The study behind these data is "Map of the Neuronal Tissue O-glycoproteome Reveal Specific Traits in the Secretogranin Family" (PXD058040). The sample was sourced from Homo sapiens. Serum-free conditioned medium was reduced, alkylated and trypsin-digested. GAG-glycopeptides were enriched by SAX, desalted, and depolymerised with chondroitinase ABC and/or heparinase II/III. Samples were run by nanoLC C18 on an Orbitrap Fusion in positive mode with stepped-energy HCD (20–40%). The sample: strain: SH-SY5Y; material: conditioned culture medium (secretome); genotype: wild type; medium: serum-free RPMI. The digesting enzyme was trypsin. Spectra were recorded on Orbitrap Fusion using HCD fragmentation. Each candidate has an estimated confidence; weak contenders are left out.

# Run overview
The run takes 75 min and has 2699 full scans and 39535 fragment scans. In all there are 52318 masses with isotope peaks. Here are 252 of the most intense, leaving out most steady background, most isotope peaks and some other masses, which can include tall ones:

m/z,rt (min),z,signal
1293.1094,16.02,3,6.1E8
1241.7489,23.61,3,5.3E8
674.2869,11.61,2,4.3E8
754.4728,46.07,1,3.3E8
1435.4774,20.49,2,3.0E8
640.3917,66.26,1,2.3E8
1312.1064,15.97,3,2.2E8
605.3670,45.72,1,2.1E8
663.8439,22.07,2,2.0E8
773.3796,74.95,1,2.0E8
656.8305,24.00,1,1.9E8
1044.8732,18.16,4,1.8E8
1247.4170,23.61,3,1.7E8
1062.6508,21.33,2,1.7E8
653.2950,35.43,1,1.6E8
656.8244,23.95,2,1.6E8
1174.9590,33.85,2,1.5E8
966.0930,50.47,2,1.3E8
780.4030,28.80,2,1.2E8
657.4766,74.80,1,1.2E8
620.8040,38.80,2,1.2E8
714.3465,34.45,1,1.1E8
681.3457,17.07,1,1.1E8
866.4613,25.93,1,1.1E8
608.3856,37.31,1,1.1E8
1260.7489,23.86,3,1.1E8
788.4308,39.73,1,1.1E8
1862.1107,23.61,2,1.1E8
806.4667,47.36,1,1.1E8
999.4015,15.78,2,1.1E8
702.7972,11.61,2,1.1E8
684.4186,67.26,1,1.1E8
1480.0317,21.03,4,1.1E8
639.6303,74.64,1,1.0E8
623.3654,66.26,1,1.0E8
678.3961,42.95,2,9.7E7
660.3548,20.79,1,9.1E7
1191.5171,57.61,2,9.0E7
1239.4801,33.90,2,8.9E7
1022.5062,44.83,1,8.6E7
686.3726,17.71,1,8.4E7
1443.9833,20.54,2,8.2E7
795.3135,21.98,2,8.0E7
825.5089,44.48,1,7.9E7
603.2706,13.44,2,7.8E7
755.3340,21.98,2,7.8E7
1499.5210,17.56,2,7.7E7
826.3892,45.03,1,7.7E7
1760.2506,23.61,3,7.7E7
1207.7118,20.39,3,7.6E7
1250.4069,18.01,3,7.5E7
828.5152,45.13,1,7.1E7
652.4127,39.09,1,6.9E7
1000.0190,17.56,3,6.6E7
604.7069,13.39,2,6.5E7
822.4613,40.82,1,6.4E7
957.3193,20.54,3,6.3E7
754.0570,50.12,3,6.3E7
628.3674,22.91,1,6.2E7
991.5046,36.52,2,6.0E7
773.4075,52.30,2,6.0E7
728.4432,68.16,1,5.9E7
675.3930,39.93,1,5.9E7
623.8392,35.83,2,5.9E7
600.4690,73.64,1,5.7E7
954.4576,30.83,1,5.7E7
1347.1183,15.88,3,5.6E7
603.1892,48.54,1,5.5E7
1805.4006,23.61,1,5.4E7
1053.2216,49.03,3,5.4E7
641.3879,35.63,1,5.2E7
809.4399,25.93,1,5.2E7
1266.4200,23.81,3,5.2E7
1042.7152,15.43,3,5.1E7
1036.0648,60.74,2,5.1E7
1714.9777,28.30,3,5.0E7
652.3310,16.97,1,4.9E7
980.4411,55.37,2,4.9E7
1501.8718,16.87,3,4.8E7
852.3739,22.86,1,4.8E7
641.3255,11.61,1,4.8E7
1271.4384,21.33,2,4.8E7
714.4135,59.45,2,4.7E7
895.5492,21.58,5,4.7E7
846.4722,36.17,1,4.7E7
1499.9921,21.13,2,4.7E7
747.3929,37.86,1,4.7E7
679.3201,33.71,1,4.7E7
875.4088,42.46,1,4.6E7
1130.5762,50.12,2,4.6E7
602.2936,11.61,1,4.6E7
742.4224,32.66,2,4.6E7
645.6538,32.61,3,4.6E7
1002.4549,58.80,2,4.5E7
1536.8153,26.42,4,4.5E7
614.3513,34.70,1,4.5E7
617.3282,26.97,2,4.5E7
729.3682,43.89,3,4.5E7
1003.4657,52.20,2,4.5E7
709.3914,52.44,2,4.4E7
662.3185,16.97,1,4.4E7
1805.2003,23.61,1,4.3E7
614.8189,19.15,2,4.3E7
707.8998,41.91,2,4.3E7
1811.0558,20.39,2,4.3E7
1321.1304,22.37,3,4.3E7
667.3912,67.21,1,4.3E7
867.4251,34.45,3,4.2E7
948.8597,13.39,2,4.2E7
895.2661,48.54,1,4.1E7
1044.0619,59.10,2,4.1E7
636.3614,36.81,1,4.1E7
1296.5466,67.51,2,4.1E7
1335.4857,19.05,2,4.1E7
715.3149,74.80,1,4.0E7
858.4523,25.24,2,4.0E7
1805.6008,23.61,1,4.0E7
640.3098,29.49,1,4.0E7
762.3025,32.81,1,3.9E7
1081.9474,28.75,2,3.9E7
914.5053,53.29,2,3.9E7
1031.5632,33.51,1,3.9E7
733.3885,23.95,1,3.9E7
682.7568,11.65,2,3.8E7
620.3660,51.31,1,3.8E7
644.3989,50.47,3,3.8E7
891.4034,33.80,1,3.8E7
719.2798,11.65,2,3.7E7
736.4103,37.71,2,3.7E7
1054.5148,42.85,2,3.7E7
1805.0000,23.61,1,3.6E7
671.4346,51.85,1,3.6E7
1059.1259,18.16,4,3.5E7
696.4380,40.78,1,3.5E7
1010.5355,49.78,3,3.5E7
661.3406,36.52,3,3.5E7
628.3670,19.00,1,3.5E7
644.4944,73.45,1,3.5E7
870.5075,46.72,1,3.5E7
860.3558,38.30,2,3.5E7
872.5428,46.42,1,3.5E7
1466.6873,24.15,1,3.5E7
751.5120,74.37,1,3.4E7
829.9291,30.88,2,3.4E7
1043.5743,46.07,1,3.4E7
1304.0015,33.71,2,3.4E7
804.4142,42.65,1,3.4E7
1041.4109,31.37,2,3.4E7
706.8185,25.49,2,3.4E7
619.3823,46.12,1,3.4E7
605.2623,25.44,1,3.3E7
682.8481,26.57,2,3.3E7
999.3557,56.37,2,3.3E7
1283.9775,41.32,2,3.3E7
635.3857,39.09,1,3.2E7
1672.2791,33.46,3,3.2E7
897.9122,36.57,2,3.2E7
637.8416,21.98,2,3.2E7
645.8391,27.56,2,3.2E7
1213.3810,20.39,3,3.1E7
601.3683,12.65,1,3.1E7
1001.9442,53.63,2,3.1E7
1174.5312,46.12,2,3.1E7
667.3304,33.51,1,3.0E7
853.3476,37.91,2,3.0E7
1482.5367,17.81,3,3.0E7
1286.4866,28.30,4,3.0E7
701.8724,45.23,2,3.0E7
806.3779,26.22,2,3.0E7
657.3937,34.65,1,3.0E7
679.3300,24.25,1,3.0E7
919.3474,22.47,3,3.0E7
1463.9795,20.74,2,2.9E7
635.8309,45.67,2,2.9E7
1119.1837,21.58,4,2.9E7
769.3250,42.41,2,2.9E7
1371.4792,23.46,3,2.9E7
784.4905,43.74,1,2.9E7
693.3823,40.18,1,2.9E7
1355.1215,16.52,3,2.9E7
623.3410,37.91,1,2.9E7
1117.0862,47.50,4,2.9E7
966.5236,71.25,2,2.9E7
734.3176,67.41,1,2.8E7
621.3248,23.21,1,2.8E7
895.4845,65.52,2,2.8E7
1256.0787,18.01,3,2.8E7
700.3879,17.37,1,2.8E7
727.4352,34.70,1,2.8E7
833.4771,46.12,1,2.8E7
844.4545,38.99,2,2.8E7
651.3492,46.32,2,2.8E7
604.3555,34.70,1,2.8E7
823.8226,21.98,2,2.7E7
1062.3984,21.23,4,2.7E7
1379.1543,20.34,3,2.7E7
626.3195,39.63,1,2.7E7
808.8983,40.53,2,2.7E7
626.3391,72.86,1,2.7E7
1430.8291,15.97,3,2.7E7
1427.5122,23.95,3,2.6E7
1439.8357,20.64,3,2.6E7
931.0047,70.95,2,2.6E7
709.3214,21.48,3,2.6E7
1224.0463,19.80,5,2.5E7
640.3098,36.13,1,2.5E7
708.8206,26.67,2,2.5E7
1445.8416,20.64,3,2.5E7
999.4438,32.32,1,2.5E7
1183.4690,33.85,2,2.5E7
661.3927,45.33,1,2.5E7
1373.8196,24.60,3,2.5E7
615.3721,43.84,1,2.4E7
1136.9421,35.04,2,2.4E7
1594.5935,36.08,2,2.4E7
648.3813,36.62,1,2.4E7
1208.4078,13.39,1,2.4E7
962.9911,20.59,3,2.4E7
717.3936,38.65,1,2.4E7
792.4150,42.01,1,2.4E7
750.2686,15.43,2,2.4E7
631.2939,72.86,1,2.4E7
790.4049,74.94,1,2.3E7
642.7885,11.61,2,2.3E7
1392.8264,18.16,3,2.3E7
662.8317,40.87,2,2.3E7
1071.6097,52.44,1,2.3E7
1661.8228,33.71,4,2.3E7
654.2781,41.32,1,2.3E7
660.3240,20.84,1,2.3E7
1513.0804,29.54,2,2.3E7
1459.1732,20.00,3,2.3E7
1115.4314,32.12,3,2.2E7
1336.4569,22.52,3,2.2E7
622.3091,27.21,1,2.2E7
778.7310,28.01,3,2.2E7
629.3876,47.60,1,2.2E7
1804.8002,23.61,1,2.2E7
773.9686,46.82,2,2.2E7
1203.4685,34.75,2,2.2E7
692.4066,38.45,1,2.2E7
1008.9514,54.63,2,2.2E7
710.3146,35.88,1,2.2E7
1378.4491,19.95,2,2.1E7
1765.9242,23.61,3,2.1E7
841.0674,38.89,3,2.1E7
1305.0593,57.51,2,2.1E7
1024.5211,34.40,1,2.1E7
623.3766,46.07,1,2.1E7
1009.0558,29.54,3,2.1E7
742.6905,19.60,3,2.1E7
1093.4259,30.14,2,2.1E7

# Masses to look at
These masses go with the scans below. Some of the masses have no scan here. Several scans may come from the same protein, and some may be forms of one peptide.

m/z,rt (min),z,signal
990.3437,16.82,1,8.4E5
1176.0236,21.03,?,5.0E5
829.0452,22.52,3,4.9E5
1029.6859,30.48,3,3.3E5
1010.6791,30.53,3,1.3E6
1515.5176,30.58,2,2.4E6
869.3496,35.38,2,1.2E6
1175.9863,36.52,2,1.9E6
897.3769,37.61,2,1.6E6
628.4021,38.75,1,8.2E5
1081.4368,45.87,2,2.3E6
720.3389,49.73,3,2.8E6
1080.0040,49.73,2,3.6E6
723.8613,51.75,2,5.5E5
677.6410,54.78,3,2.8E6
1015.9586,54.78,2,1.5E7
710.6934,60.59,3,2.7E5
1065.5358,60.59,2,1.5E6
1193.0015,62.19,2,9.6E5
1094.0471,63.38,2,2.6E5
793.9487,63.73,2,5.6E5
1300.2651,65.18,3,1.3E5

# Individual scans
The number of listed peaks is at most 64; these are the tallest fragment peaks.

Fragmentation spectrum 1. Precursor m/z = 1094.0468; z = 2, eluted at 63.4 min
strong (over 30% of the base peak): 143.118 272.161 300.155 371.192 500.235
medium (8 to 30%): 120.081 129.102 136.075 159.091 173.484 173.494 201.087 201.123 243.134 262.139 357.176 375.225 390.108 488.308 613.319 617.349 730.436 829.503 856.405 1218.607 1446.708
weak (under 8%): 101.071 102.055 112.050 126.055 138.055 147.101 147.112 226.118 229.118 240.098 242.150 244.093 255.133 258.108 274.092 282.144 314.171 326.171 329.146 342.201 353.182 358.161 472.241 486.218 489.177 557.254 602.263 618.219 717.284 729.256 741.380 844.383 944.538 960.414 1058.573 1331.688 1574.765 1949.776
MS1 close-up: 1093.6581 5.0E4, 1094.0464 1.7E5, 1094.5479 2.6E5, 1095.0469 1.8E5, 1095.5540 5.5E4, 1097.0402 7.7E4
Rank 1: (+57.02)-IEAELQDIC(+57.02)NDVLELLDK - likely
From: 14-3-3 protein beta/alpha (YWHAB, P31946), if the peptide is right
Explained peaks: a1 143.12; b2 300.16; b3 371.19; b4 500.24; a2 272.16; y4 488.31; y6 730.44; y2 262.14; y10 1218.61; int. C(+57.02)ND 390.11; y3 375.23; y5 617.35; int. LQD 357.18; y1-H2O 129.10; b5 613.32; int. EA 201.09; y12 1446.71; int. EL 243.13; b7 856.41; int. DI-CO 201.12; y7 829.50; y11 1331.69; int. QD 244.09; int. C(+57.02)NDV 489.18; int. LQ 242.15; a4 472.24; int. AEL 314.17; int. ELQD 486.22; y13 1574.77; b3-H2O 353.18; y1 147.11; int. DI 229.12; y8 944.54; immonium E 102.06; y9 1058.57; int. VLE 342.20; int. NDV 329.15; b2-H2O 282.14; b6 741.38; immonium Q 101.07

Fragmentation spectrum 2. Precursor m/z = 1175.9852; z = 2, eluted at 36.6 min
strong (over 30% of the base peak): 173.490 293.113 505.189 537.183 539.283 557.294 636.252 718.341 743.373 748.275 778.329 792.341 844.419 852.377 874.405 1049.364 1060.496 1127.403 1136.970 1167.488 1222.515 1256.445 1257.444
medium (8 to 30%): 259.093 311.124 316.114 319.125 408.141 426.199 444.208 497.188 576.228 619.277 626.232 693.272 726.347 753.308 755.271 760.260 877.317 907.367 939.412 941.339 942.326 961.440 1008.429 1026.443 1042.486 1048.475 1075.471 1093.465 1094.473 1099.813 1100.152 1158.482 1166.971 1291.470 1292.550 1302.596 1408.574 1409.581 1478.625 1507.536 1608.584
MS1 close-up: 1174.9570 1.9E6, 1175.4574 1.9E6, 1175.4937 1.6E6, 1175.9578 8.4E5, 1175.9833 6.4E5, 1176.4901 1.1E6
Rank 1: DNLTLWTSENQGDEGDAGEGEN - confident
From: 14-3-3 protein beta/alpha (YWHAB, P31946)
Explained peaks: b5-H2O 539.28; b6 743.37; y5 505.19; b5 557.29; b7 844.42; y11 1049.36; b9 1060.50; y8 748.28; y3 319.13; b4 444.21; y13 1291.47; precursor-H2O++ 1166.97; b6-NH3 726.35; y6 576.23; b11 1302.60; y15 1507.54; b4-H2O 426.20; y16 1608.58; y9 877.32; int. EGE 316.11; b9-H2O 1042.49

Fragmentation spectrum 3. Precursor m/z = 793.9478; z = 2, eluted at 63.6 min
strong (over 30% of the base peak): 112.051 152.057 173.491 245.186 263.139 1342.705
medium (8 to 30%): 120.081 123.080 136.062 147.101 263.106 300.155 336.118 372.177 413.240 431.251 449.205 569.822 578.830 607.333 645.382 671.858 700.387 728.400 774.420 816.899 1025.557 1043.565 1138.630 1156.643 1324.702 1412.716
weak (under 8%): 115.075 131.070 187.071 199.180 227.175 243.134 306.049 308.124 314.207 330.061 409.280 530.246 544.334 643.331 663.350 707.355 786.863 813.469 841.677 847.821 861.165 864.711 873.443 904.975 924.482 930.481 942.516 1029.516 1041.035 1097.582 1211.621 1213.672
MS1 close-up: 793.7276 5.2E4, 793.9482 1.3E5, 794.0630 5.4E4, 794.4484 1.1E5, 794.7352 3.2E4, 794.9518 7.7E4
Rank 1: ILSISADIETIGEIL - confident
From: Heterogeneous nuclear ribonucleoprotein K (HNRNPK, P61978)
Explained peaks: y2 245.19; b13 1342.71; b11-H2O 1138.63; b13-H2O 1324.70; int. ADI 300.16; b11 1156.64; y7 774.42; b10-H2O 1025.56; y4 431.25; b10 1043.57; b7 700.39; y6 645.38; y4-H2O 413.24; a2 199.18; b4-H2O 409.28; b2 227.18; b12 1213.67; b8 813.47; b9 942.52; y5 544.33; b3 314.21

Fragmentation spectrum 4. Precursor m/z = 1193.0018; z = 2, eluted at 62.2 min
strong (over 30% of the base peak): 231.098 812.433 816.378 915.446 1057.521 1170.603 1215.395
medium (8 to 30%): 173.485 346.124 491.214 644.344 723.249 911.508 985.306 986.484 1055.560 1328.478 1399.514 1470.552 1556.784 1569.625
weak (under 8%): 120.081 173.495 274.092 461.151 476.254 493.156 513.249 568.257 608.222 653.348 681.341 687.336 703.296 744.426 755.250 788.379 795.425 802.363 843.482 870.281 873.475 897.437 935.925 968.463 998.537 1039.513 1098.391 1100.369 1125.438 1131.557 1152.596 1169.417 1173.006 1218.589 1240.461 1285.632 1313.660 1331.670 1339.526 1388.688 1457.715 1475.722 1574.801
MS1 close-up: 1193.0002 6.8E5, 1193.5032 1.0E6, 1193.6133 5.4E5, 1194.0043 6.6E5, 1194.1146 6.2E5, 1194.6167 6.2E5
Rank 1: LDFDPDIVAALDDDFDFDDPD - confident
From: Protein LTV1 homolog (LTV1, Q96GA3)
Explained peaks: y2 231.10; b8 915.45; b10 1057.52; b11 1170.60; b7 816.38; y10 1215.40; b9 986.48; y11 1328.48; y13 1470.55; y3 346.12; y12 1399.51; y6 723.25; b4 491.21; y14 1569.63; y5 608.22; y9 1100.37; b12 1285.63; y4 461.15; b6 703.30; int. DDDF 493.16; immonium F 120.08; a7 788.38; b8-H2O 897.44; b11-H2O 1152.60; b10-H2O 1039.51

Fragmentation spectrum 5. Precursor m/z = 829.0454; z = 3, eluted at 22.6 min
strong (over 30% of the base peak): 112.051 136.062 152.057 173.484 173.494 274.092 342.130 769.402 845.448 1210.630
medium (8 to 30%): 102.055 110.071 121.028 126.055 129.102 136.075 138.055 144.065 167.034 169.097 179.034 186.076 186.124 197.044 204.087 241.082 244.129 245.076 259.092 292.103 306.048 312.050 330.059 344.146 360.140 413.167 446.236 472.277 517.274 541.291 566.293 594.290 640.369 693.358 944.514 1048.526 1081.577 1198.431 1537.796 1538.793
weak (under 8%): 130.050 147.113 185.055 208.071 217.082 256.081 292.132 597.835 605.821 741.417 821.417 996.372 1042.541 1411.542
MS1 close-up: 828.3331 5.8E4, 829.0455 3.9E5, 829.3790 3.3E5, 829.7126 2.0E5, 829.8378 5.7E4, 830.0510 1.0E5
Rank 1: VEDLHVGATVAPSSR with O-linked sugar of composition HexNAc1Hex1NeuAc2 (+947.323 Da); the site is not settled - probable
From: Plasma serine protease inhibitor (SERPINA5, P05154)
Explained peaks: NeuAc-H2O 274.09; Y0++ 769.40; y9 845.45; b5 594.29; HexNAc 204.09; y10 944.51; immonium E 102.06; HexNAc-H2O 186.08; HexNAc fragment 138.06; NeuAc 292.10; b6 693.36; b3 344.15; a5 566.29; y11++ 541.29; Y0 13C 1538.79; immonium H 110.07; HexNAc fragment 144.07; y5 517.27; Y0 1537.80; y4 446.24; y11 1081.58; b8 821.42; y12++ 597.84

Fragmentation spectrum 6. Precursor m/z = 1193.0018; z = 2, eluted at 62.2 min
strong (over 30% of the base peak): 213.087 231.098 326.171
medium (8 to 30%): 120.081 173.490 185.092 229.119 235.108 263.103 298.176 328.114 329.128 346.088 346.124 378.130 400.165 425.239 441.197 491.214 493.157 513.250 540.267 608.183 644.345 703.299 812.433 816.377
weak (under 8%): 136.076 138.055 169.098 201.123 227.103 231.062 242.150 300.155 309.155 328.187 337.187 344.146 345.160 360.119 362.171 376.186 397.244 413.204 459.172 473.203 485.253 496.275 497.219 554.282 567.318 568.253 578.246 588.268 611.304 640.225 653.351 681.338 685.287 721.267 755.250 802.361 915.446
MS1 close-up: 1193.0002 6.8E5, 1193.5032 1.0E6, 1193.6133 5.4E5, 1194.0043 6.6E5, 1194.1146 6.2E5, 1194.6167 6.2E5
The same precursor as scan 4 and at about the same time. The peaks in common include scan 4's b4, b6, b7, b8, y2 and y3.
Rank 1: LDFDPDIVAALDDDFDFDDPD - probable
From: Protein LTV1 homolog (LTV1, Q96GA3)
Explained peaks: y2 231.10; y2-H2O 213.09; int. PDI 326.17; immonium F 120.08; int. DFD 378.13; int. DDD 346.09; b4 491.21; y3-H2O 328.11; int. PDIV 425.24; int. DDDF 493.16; b2 229.12; b6 703.30; y3 346.12; b7 816.38; int. DPDI 441.20; int. LDDD 459.17; a2 201.12; int. PDIVA 496.28; int. PDIVAA 567.32; int. ALD 300.16; int. DIV 328.19; b6-H2O 685.29; int. LDD 344.15; int. VAA 242.15; b5 588.27; b8 915.45; b4-H2O 473.20; b3 376.19

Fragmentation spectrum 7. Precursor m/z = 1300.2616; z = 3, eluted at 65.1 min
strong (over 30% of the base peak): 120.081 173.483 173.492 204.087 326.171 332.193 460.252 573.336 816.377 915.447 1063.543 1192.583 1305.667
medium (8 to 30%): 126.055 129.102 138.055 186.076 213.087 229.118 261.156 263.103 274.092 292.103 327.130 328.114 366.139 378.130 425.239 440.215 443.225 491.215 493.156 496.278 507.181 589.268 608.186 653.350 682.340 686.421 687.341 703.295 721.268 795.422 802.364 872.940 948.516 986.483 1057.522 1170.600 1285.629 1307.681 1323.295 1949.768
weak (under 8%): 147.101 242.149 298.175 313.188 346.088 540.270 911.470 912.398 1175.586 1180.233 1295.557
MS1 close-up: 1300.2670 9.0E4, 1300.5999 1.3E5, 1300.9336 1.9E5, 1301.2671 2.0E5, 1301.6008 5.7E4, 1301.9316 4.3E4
Relative to scan 4, this peptide measures about 1513.77 Da heavier. Shared peaks include that scan's b4, b6, b7, b8, b9, b10, b11 and b12.
Rank 1: LDFDPDIVAALDDDFDFDDPDNLLEDDFILQANK - confident
From: Protein LTV1 homolog (LTV1, Q96GA3)
Explained peaks: y5 573.34; y10 1192.58; y3 332.19; y4 460.25; y11 1305.67; b7 816.38; y9 1063.54; immonium F 120.08; int. PDI 326.17; b8 915.45; y2 261.16; b9 986.48; b6 703.30; y6 686.42; int. DP 213.09; int. DFD 378.13; y4-NH3 443.23; b10 1057.52; int. PDIV 425.24; b4 491.22; b2 229.12; y1-H2O 129.10; int. PDNL 440.22; int. PDN 327.13; b11 1170.60; y15++ 872.94; int. DPD 328.11; int. DDDF 493.16; b12 1285.63; y8 948.52; int. PDIVA 496.28; int. PDNLLE 682.34; int. DF 263.10; int. LQ 242.15; int. DDD 346.09; int. LQA 313.19

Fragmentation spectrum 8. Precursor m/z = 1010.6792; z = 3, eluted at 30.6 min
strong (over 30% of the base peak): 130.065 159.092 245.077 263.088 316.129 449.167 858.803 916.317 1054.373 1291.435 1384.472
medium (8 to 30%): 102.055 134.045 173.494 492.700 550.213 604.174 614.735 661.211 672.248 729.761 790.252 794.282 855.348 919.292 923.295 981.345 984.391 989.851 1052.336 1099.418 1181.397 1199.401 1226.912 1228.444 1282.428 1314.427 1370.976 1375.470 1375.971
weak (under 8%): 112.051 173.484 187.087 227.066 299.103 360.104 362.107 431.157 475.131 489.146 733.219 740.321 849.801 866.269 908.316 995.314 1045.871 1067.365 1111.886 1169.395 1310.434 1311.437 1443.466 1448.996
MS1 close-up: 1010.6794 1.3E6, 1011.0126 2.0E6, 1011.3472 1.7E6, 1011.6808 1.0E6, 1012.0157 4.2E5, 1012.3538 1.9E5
Rank 1: AIHSSDEDEDEDDEEDFEDDDEWED - confident
From: Actin nucleation-promoting factor WASL (WASL, O00401)
Explained peaks: y2-H2O 245.08; immonium W 159.09; b22++ 1291.44; y2 263.09; b23++ 1384.47; y3 449.17; b16++ 916.32; int. EW 316.13; b15++ 858.80; b18++ 1054.37; y1 134.05; b14++ 794.28; y8 1052.34; b17++ 989.85; b23-H2O++ 13C 1375.97; immonium E 102.06; b9 984.39; b22-H2O++ 1282.43; b13++ 729.76; b11++ 614.74; y6-H2O 790.25; b10++ 550.21; b12++ 672.25; y7 923.30; y9-H2O 1181.40; b23-H2O++ 1375.47; y9 1199.40; b21++ 1226.91; b8 855.35; b10 1099.42; b9++ 492.70; y10 1314.43; b7 740.32; int. DED 360.10; b19++ 1111.89; b24++ 1449.00; b15-H2O++ 849.80; int. DEDD 475.13; y3-H2O 431.16; b20++ 1169.40; int. DEDE 489.15; y11 1443.47

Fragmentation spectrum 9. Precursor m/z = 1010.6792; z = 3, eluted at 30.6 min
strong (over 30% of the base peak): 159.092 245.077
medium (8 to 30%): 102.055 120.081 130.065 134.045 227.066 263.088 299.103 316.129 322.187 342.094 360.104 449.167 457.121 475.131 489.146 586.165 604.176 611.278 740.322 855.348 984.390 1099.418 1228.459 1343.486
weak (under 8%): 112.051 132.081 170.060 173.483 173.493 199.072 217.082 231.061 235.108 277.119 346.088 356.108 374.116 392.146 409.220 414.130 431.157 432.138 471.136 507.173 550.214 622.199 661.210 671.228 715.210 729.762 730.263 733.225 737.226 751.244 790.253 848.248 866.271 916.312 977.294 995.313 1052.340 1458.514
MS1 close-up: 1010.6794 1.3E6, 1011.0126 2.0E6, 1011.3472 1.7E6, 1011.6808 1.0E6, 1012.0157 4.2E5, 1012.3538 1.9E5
The same precursor as scan 8 and at about the same time. The peaks in common include scan 8's b10, b10++, b13++, b16++, y1, y2, y3 and y8.
Rank 1: AIHSSDEDEDEDDEEDFEDDDEWED - confident
From: Actin nucleation-promoting factor WASL (WASL, O00401)
Explained peaks: y2-H2O 245.08; immonium W 159.09; b10 1099.42; b9 984.39; int. DEDD 475.13; b8 855.35; y1 134.05; immonium E 102.06; int. DED 360.10; y2 263.09; int. EW 316.13; b7 740.32; b11 1228.46; b12 1343.49; y3 449.17; immonium F 120.08; b3 322.19; int. DED-H2O 342.09; int. DEDE 489.15; b6 611.28; int. EDF 392.15; int. DD 231.06; y6-H2O 790.25; int. EDE-H2O 356.11; b16++ 916.31; int. EDE 374.12; int. DDD 346.09; y3-H2O 431.16; b10++ 550.21; b13++ 13C 730.26; int. FE 277.12; b13 1458.51; int. DFED 507.17; b13++ 729.76; b4 409.22; y8 1052.34

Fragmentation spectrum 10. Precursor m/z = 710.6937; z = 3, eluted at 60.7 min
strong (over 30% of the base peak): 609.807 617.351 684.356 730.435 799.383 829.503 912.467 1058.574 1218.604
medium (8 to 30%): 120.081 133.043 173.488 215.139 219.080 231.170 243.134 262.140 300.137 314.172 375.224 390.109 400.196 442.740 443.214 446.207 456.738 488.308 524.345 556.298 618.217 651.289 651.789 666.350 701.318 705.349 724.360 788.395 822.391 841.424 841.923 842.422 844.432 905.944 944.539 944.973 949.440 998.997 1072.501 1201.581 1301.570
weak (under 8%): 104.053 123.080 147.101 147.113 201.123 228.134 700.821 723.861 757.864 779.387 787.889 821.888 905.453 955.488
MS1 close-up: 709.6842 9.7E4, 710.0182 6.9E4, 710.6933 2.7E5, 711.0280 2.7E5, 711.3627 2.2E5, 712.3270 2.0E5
Rank 1: IEAELQDIC(+57.02)NDVLELLDK - confident
From: 14-3-3 protein beta/alpha (YWHAB, P31946)
Explained peaks: y6 730.44; b7 799.38; y9 1058.57; y10 1218.60; b8 912.47; y10++ 609.81; b6 684.36; y5 617.35; y7 829.50; y2 262.14; b2 243.13; b5 556.30; b4 443.21; y8 944.54; y4 488.31; b11 1301.57; y3 375.22; immonium C(cam) 133.04; int. C(+57.02)ND 390.11; y11++ 666.35; y14++ 844.43; a2 215.14; y10-NH3 1201.58; y13++ 13C 788.40; y12++ 13C 724.36; b9 1072.50; b3 314.17; y12++ 723.86; y13++ 787.89; y1 147.11

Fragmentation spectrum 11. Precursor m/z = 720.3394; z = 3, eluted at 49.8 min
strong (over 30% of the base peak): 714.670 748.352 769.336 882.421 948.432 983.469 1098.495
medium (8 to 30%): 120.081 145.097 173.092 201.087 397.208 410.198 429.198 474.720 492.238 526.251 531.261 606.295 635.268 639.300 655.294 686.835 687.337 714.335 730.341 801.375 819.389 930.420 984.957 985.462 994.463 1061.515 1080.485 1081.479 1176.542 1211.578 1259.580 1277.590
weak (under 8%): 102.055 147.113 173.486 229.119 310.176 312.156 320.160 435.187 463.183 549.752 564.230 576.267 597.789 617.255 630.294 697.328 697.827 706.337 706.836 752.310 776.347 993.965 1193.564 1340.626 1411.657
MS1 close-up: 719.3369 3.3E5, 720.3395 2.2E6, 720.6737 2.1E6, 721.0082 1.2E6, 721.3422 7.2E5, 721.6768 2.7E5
Rank 1: TAFDEAIAELDTLNEESYK - confident
From: 14-3-3 protein beta/alpha (YWHAB, P31946)
Explained peaks: y6 769.34; y9 1098.50; b9 948.43; b7 748.35; y7 882.42; y8 983.47; precursor-NH3+++ 714.67; b2 173.09; b8 819.39; y17-H2O++ 13C 985.46; b6 635.27; a2 145.10; precursor-H2O+++ 714.34; y3 397.21; y10 1211.58; y5 655.29; int. DEAI 429.20; int. EA 201.09; y10++ 606.30; y17-H2O++ 984.96; y4 526.25; y9-NH3 1081.48; b11 1176.54; b7-H2O 730.34; y17++ 13C 994.46; immonium F 120.08; y9-H2O 1080.49; b12 1277.59; b9-H2O 930.42; b8-H2O 801.38; y8++ 492.24; b12-H2O 1259.58; b10 1061.52; y12++ 13C 706.84; b6-H2O 617.26; y2 310.18; y1 147.11; immonium E 102.06; y17++ 993.97; y12++ 706.34; int. LD 229.12; y9++ 549.75; b5 564.23; b3 320.16; b4 435.19; y11 1340.63; y12-NH3++ 697.83; y12-H2O++ 697.33; y10-H2O 1193.56; y6-NH3 752.31; int. AFDE 463.18; y12 1411.66

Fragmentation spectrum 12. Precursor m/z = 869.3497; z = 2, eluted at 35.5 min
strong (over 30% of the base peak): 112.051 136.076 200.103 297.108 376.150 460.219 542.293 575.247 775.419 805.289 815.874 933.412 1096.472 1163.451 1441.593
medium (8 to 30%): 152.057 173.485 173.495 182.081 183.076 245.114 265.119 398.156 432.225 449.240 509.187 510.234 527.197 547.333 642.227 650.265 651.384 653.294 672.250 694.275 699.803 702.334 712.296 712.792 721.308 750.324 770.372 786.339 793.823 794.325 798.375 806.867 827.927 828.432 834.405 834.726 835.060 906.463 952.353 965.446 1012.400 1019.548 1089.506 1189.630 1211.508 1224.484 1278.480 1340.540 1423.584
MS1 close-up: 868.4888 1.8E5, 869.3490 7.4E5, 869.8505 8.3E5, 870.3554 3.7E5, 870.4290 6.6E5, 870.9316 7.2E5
Rank 1: AQPYDPNFYDETYD - confident
From: Heterogeneous nuclear ribonucleoprotein K (HNRNPK, P61978)
Explained peaks: immonium Y 136.08; y2 297.11; int. PYD 376.15; b8 933.41; y6 805.29; y9 1163.45; b5 575.25; b2 200.10; b12 1441.59; b9 1096.47; b4 460.22; y3 398.16; b12-H2O 1423.58; y10 1278.48; y4-H2O 509.19; y5 642.23; b7 786.34; b11 1340.54; b2-NH3 183.08; int. TY 265.12; y7 952.35; a4 432.23; y4 527.20; b10 1211.51

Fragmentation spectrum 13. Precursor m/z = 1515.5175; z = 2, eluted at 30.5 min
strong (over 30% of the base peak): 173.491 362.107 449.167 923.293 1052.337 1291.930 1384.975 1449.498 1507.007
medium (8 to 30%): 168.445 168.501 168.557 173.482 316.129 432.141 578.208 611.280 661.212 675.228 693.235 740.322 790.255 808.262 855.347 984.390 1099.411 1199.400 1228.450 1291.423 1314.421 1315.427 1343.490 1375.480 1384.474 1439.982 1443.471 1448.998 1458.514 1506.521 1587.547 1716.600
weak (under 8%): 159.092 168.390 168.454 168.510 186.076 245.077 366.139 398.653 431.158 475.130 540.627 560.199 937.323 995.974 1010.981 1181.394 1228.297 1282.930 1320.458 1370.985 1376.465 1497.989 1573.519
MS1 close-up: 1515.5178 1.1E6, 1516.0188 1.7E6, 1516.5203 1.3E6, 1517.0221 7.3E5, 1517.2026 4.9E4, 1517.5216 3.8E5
Same neutral mass as scan 8, at another charge and at about the same time. Recurring here: scan 8's b23++, b24++, y3, y7, y8, y9, y10 and y11.
Rank 1: AIHSSDEDEDEDDEEDFEDDDEWED - confident
From: Actin nucleation-promoting factor WASL (WASL, O00401)
Explained peaks: b24++ 13C 1449.50; y3 449.17; b23++ 13C 1384.98; y8 1052.34; precursor-NH3++ 1507.01; y7 923.29; b22++ 13C 1291.93; b24++ 1449.00; b23++ 1384.47; y9 1199.40; b9 984.39; y10 13C 1315.43; y4 578.21; y5 693.24; b8 855.35; b11 1228.45; y6-H2O 790.26; b10 1099.41; precursor-H2O++ 1506.52; y10 1314.42; b22++ 1291.42; y6 808.26; int. EW 316.13; b12 1343.49; b14 1587.55; b7 740.32; b13 1458.51; b6 611.28; y5-H2O 675.23; y11 1443.47; b24-H2O++ 1439.98; b15 1716.60; b23-H2O++ 1375.48; y4-H2O 560.20; y9-H2O 1181.39; y3-H2O 431.16; y2-H2O 245.08; int. DEDD 475.13; immonium W 159.09

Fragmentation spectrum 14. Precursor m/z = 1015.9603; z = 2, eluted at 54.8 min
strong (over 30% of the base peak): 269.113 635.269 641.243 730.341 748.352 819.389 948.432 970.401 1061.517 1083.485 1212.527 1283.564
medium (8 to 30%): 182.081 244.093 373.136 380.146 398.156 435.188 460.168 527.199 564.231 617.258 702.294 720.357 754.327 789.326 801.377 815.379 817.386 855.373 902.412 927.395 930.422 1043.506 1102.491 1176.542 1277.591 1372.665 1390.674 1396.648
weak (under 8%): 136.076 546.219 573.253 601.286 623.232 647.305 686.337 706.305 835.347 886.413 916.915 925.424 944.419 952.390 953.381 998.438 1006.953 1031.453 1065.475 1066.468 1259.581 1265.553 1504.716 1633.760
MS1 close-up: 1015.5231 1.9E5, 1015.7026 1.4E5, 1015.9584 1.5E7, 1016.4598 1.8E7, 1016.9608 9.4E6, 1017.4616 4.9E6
Against scan 11, this peptide measures about 128.09 Da lighter. The peaks in common include scan 11's b5, b6, b7, b8, b9, b10, b11 and b12. Moved by the same mass: scan 11's y2 to 182.08 (y1 here), y3 to 269.11 (y2 here), y4 to 398.16 (y3 here), y5 to 527.20 (y4 here), y6 to 641.24 (y5 here).
Rank 1: TAFDEAIAELDTLNEESY - confident
From: 14-3-3 protein beta/alpha (YWHAB, P31946)
Explained peaks: b7 748.35; b9 948.43; y9 1083.49; y11 1283.56; y2 269.11; b8 819.39; y5 641.24; b10 1061.52; b6 635.27; y8 970.40; y10 1212.53; b7-H2O 730.34; y7 855.37; b11 1176.54; b8-H2O 801.38; b6-H2O 617.26; b13-H2O 1372.67; y6 754.33; b9-H2O 930.42; y3 398.16; b12 1277.59; int. NEE 373.14; int. NEES 460.17; y1 182.08; b5 564.23; y4 527.20; a7 720.36; b10-H2O 1043.51; y3-H2O 380.15; b13 1390.67; y12 1396.65; int. NE 244.09; b4 435.19; precursor-H2O++ 1006.95; y11-H2O 1265.55; b12-H2O 1259.58; y8-H2O 952.39; y8-NH3 953.38; y5-H2O 623.23; immonium Y 136.08; y9-NH3 1066.47; b14 1504.72; y9-H2O 1065.48; b5-H2O 546.22; b15 1633.76

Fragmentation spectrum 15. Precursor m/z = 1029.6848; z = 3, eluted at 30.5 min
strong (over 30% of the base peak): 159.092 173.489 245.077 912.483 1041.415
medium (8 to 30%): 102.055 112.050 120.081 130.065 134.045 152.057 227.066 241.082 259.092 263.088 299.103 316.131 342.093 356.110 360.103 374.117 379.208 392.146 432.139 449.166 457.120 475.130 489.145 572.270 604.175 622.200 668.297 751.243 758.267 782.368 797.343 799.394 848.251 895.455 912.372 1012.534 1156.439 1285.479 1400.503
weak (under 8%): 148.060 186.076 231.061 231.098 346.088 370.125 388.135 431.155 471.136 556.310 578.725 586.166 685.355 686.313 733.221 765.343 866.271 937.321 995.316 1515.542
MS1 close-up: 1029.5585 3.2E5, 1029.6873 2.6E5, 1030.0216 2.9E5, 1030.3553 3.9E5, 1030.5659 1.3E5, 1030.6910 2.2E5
Relative to scan 13, the neutral mass is about 57.01 Da heavier. Recurring here: that scan's y3. Moved by the same mass: that scan's b6 to 668.30, b7 to 797.34, b8 to 912.37, b9 to 1041.42, b10 to 1156.44.
Rank 1: (+57.02)-AIHSSDEDEDEDDEEDFEDDDEWED - possible; AIH(+57.02)SSDEDEDEDDEEDFEDDDEWED - unlikely
Localization is not certain.
From: Actin nucleation-promoting factor WASL (WASL, O00401), if the peptide is right
Explained peaks for the first candidate: y2-H2O 245.08; immonium W 159.09; b9 1041.42; int. EE 259.09; b10 1156.44; immonium E 102.06; b8 912.37; int. DED 360.10; y2 263.09; int. DEDD 475.13; b7 797.34; int. EE-H2O 241.08; b11 1285.48; int. EW 316.13; int. EDE-H2O 356.11; y1 134.05; int. EDE 374.12; immonium F 120.08; b12 1400.50; int. DED-H2O 342.09; int. DEDE 489.15; b3 379.21; b6 668.30; y3 449.17; b13++ 758.27; int. EDF 392.15; int. DDD 346.09; b10++ 578.73; b13 1515.54; int. EE-CO 231.10; int. DD 231.06; y3-H2O 431.16

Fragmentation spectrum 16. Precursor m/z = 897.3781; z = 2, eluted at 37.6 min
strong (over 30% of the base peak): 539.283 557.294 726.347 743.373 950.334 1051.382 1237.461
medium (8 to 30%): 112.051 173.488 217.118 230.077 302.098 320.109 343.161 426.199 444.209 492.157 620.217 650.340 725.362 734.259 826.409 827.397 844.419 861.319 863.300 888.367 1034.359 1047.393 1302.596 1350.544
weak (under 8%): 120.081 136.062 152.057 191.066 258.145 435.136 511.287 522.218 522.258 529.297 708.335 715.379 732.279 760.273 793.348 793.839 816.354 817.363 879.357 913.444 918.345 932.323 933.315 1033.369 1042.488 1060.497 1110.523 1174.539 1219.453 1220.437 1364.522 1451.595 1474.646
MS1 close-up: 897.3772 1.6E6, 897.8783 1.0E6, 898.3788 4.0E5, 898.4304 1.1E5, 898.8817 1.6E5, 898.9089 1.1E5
Against scan 2, the neutral mass is about 557.21 Da lighter. Recurring here: scan 2's b4, b5, b6, b7, b9 and b11. Moved by the same mass: scan 2's y8 to 191.07 (y2 here), y9 to 320.11 (y3 here), y11 to 492.16 (y5 here), y13 to 734.26 (y7 here), y15 to 950.33 (y9 here).
Rank 1: DNLTLWTSENQGDEGD - confident
From: 14-3-3 protein beta/alpha (YWHAB, P31946)
Explained peaks: y10 1051.38; y11 1237.46; b5-H2O 539.28; b6 743.37; y9 950.33; b5 557.29; b6-NH3 726.35; b7 844.42; b4 444.21; y7 734.26; y5 492.16; b4-H2O 426.20; b6-H2O 725.36; y12 1350.54; b3 343.16; b7-NH3 827.40; y6 620.22; precursor-H2O++ 888.37; b2 230.08; y8 863.30; b11 1302.60; b7-H2O 826.41; y10-NH3 1034.36; y3-H2O 302.10; y3 320.11; a6 715.38; y2 191.07; y10-H2O 1033.37; b9-H2O 1042.49; y11-NH3 1220.44; b9 1060.50; y11-H2O 1219.45; y9-NH3 933.32; b10 1174.54; b13 1474.65; y13 1451.60; y9-H2O 932.32; b8-H2O 913.44; y4 435.14; a5 529.30

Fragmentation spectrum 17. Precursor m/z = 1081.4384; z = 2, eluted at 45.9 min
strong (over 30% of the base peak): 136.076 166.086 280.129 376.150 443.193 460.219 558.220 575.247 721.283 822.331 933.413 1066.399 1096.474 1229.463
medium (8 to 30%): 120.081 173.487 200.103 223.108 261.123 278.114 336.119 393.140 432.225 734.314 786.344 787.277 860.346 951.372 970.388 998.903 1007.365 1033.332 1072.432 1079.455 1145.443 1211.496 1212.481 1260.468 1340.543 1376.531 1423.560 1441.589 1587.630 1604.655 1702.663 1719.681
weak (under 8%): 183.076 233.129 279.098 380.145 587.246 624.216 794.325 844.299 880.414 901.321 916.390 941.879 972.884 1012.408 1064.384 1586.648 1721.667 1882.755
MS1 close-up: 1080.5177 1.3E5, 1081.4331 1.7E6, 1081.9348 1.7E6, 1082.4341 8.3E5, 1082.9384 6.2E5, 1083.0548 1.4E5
Against scan 12, this peptide measures about 424.18 Da heavier. The peaks in common include scan 12's b4, b5, b7, b8, b9, b10, b11 and b12. Moved by the same mass: scan 12's y2 to 721.28 (y6 here), y3 to 822.33 (y7 here), y4 to 951.37 (y8 here), y5 to 1066.40 (y9 here), y6 to 1229.46 (y10 here).
Rank 1: AQPYDPNFYDETYDYGGF - confident
From: Heterogeneous nuclear ribonucleoprotein K (HNRNPK, P61978)
Explained peaks: b8 933.41; int. PYD 376.15; b5 575.25; b9 1096.47; y4 443.19; y10 1229.46; y3 280.13; immonium Y 136.08; y5 558.22; y6 721.28; b4 460.22; y1 166.09; y9 1066.40; y7 822.33; b11 1340.54; y13 1587.63; b7 786.34; b2 200.10; b12 1441.59; b14 1719.68; b10 1211.50; y2 223.11; y8 951.37; b13 1604.66; immonium F 120.08; precursor-H2O++ 1072.43; int. DYGG 393.14; int. PY 261.12; a4 432.23; y11 1376.53; int. PYDPNF 734.31; int. YGG 278.11; int. DYG 336.12; y14 1702.66; b9-NH3 1079.46; int. PY-CO 233.13; int. YD 279.10; b2-NH3 183.08; b8-NH3 916.39; b13-H2O 1586.65; b15 1882.76; int. TYD 380.15; int. PYDPN 587.25

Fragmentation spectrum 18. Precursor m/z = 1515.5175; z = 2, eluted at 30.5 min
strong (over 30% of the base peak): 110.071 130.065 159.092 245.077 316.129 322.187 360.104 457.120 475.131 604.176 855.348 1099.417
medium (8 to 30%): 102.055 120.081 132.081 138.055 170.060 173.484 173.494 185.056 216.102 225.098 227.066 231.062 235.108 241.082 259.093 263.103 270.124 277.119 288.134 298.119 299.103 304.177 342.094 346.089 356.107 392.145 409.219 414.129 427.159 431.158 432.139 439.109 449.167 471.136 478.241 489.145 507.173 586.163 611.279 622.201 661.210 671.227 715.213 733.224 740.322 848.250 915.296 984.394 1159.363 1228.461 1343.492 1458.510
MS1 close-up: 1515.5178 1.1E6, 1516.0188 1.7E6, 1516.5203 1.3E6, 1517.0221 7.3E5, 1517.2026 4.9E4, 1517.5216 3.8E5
The same precursor as scan 13 and at about the same time. The peaks in common include that scan's b7, b8, b9, b10, b11, b12, b13 and y3.
Rank 1: AIHSSDEDEDEDDEEDFEDDDEWED - probable
From: Actin nucleation-promoting factor WASL (WASL, O00401)
Explained peaks: immonium W 159.09; y2-H2O 245.08; b3 322.19; int. DED 360.10; int. EW 316.13; int. DEDD 475.13; b8 855.35; b10 1099.42; immonium H 110.07; b7 740.32; b6 611.28; immonium F 120.08; b9 984.39; int. DED-H2O 342.09; int. DDD 346.09; int. HSSD 427.16; int. DD 231.06; int. EDF 392.15; y3 449.17; int. EW-CO 288.13; b11 1228.46; int. EW-H2O 298.12; int. HS 225.10; b4 409.22; b3-H2O 304.18; int. DEDE 489.15; int. DF-CO 235.11; int. FE 277.12; y3-H2O 431.16; immonium E 102.06; b12 1343.49; int. DFED 507.17; b13 1458.51; b5-H2O 478.24; int. EE-H2O 241.08; int. DF 263.10; int. EE 259.09

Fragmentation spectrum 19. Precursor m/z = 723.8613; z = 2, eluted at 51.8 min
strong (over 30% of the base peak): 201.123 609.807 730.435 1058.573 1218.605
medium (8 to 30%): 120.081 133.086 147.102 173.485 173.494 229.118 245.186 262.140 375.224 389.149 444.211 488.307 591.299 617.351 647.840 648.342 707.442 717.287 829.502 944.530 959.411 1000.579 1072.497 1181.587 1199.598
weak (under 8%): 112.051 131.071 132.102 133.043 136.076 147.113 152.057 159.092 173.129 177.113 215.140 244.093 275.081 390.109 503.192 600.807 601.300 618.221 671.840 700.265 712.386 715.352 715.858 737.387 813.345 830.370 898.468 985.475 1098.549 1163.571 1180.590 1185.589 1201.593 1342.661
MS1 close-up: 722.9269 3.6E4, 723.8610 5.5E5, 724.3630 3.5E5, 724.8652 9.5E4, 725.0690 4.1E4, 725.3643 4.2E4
Against scan 10, the neutral mass is about 683.35 Da lighter. Recurring here: scan 10's y4, y5, y6, y7, y8, y9, y10 and y10++. Shifted by that mass: scan 10's b8 to 229.12 (b2 here), b9 to 389.15 (b3 here), b11 to 618.22 (b5 here).
Rank 1: DIC(+57.02)NDVLELLDK - confident
From: 14-3-3 protein beta/alpha (YWHAB, P31946)
Explained peaks: y10++ 609.81; y10 1218.61; a2 201.12; y9 1058.57; y6 730.44; y2 262.14; b2 229.12; y3 375.22; y4 488.31; y8 944.53; b3 389.15; y5 617.35; y7 829.50; b6 717.29; b8 959.41; b9 1072.50; immonium C(cam) 133.04; b5 618.22; b7 830.37; precursor-NH3++ 13C 715.86; b10 1185.59; precursor-NH3++ 715.35; int. C(+57.02)ND 390.11; y1 147.11; b4 503.19; b7-NH3 813.35; b6-NH3 700.27; int. C(+57.02)N 275.08

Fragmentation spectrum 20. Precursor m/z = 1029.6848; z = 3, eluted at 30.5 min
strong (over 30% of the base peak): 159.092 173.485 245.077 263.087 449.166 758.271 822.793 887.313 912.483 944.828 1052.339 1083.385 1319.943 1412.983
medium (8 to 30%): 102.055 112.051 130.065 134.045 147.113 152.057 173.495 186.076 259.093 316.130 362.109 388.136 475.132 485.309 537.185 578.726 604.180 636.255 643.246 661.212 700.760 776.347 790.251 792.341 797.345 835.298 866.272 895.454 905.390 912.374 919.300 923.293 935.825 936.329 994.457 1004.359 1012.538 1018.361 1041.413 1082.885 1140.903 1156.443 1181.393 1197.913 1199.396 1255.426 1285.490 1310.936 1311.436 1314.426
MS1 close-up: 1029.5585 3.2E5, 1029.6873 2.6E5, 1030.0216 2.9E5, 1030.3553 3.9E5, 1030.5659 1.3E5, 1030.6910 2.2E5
Rank 1: AIH(+57.02)SSDEDEDEDDEEDFEDDDEWED - possible; AIHSSDE(+57.02)DEDEDDEEDFEDDDEWED - unlikely; AIHSSD(+57.02)EDEDEDDEEDFEDDDEWED - unlikely
Localization is not certain.
From: Actin nucleation-promoting factor WASL (WASL, O00401), if the peptide is right
Explained peaks for the first candidate: y2-H2O 245.08; b22++ 1319.94; b16++ 944.83; immonium W 159.09; y2 263.09; b14++ 822.79; b15++ 887.31; b23++ 1412.98; y8 1052.34; y3 449.17; b13++ 758.27; b18++ 13C 1083.39; b22-H2O++ 13C 1311.44; b9 1041.41; b11++ 643.25; b12++ 700.76; b17++ 1018.36; immonium E 102.06; int. EW 316.13; b18++ 1082.89; b7 797.35; int. EE 259.09; y1 134.05; y7 923.29; b10 1156.44; y6-H2O 790.25; b10++ 578.73; y9 1199.40; y10 1314.43; b22-H2O++ 1310.94; b16-H2O++ 13C 936.33; b8 912.37; y9-H2O 1181.39; int. DEDD 475.13; b11 1285.49; b21++ 1255.43; b20++ 1197.91; b16-H2O++ 935.83

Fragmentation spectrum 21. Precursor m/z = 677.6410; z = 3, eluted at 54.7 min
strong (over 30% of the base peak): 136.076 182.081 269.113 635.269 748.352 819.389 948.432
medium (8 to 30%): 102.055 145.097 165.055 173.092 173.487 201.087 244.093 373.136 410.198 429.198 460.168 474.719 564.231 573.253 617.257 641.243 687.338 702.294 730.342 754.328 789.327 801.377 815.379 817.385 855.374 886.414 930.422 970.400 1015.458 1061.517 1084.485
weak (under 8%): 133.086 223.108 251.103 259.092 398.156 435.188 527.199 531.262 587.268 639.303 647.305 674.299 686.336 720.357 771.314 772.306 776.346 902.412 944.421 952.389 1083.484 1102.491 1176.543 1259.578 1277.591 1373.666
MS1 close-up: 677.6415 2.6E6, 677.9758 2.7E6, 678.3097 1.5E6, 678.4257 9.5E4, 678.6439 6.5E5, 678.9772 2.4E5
Same neutral mass as scan 14, in a different charge state and at about the same time. Shared peaks include scan 14's y2, y3, y4, y5, y6, y7, y8 and y9.
Rank 1: TAFDEAIAELDTLNEESY - confident
From: 14-3-3 protein beta/alpha (YWHAB, P31946)
Explained peaks: y1 182.08; y2 269.11; b9 948.43; b7 748.35; b6 635.27; b8 819.39; immonium Y 136.08; b7-H2O 730.34; b2 173.09; y8 970.40; b6-H2O 617.26; int. NEE 373.14; y5 641.24; a2 145.10; int. NE 244.09; b8-H2O 801.38; b10 1061.52; int. EA 201.09; y7 855.37; immonium E 102.06; int. DEAI 429.20; b9-H2O 930.42; int. NEES 460.17; y6 754.33; y9 13C 1084.49; b5 564.23; y9 1083.48; b11 1176.54; b12 1277.59; a7 720.36; y8-H2O 952.39; y3 398.16; b4 435.19; b12-H2O 1259.58; y2-H2O 251.10; int. EE 259.09; y4 527.20

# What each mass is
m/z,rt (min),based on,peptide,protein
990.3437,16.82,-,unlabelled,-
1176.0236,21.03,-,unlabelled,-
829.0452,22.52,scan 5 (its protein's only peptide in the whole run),VEDLHVGATVAPSSR with O-linked sugar of composition HexNAc1Hex1NeuAc2 (+947.323 Da) (unlocalised),SERPINA5 (rests on one peptide)
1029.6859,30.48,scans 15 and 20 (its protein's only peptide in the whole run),(+57.02)-AIHSSDEDEDEDDEEDFEDDDEWED (uncertain),"WASL, if the peptide is right (rests on one peptide)"
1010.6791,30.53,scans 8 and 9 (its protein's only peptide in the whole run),AIHSSDEDEDEDDEEDFEDDDEWED,WASL (rests on one peptide)
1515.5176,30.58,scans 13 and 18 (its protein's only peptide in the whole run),AIHSSDEDEDEDDEEDFEDDDEWED,WASL (rests on one peptide)
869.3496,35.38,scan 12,AQPYDPNFYDETYD,HNRNPK
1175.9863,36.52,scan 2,DNLTLWTSENQGDEGDAGEGEN,YWHAB
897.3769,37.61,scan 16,DNLTLWTSENQGDEGD,YWHAB
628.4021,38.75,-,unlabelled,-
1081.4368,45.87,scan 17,AQPYDPNFYDETYDYGGF,HNRNPK
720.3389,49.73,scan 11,TAFDEAIAELDTLNEESYK,YWHAB
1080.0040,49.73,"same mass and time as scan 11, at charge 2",TAFDEAIAELDTLNEESYK,YWHAB
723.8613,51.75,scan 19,DIC(+57.02)NDVLELLDK,YWHAB
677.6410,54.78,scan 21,TAFDEAIAELDTLNEESY,YWHAB
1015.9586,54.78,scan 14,TAFDEAIAELDTLNEESY,YWHAB
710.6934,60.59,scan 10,IEAELQDIC(+57.02)NDVLELLDK,YWHAB
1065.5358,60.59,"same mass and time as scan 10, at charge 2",IEAELQDIC(+57.02)NDVLELLDK,YWHAB
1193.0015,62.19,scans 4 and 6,LDFDPDIVAALDDDFDFDDPD,LTV1
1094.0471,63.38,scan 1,(+57.02)-IEAELQDIC(+57.02)NDVLELLDK (uncertain),"YWHAB, if the peptide is right"
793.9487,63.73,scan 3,ILSISADIETIGEIL,HNRNPK
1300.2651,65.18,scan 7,LDFDPDIVAALDDDFDFDDPDNLLEDDFILQANK,LTV1

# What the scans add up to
- Scans 2, 10, 11, 14, 16, 19 and 21: 6 peptides of 14-3-3 protein beta/alpha (YWHAB, P31946). These scans cover residues 88-105, 196-214 and 225-246 of its 246 residues. Scan 1 may belong here too.
- Scans 3, 12 and 17: 3 peptides of Heterogeneous nuclear ribonucleoprotein K (HNRNPK, P61978). These scans cover residues 87-101 and 222-239 of its 463 residues.
- Scans 4, 6 and 7: 2 peptides of Protein LTV1 homolog (LTV1, Q96GA3). These scans cover residues 136-169 of its 475 residues.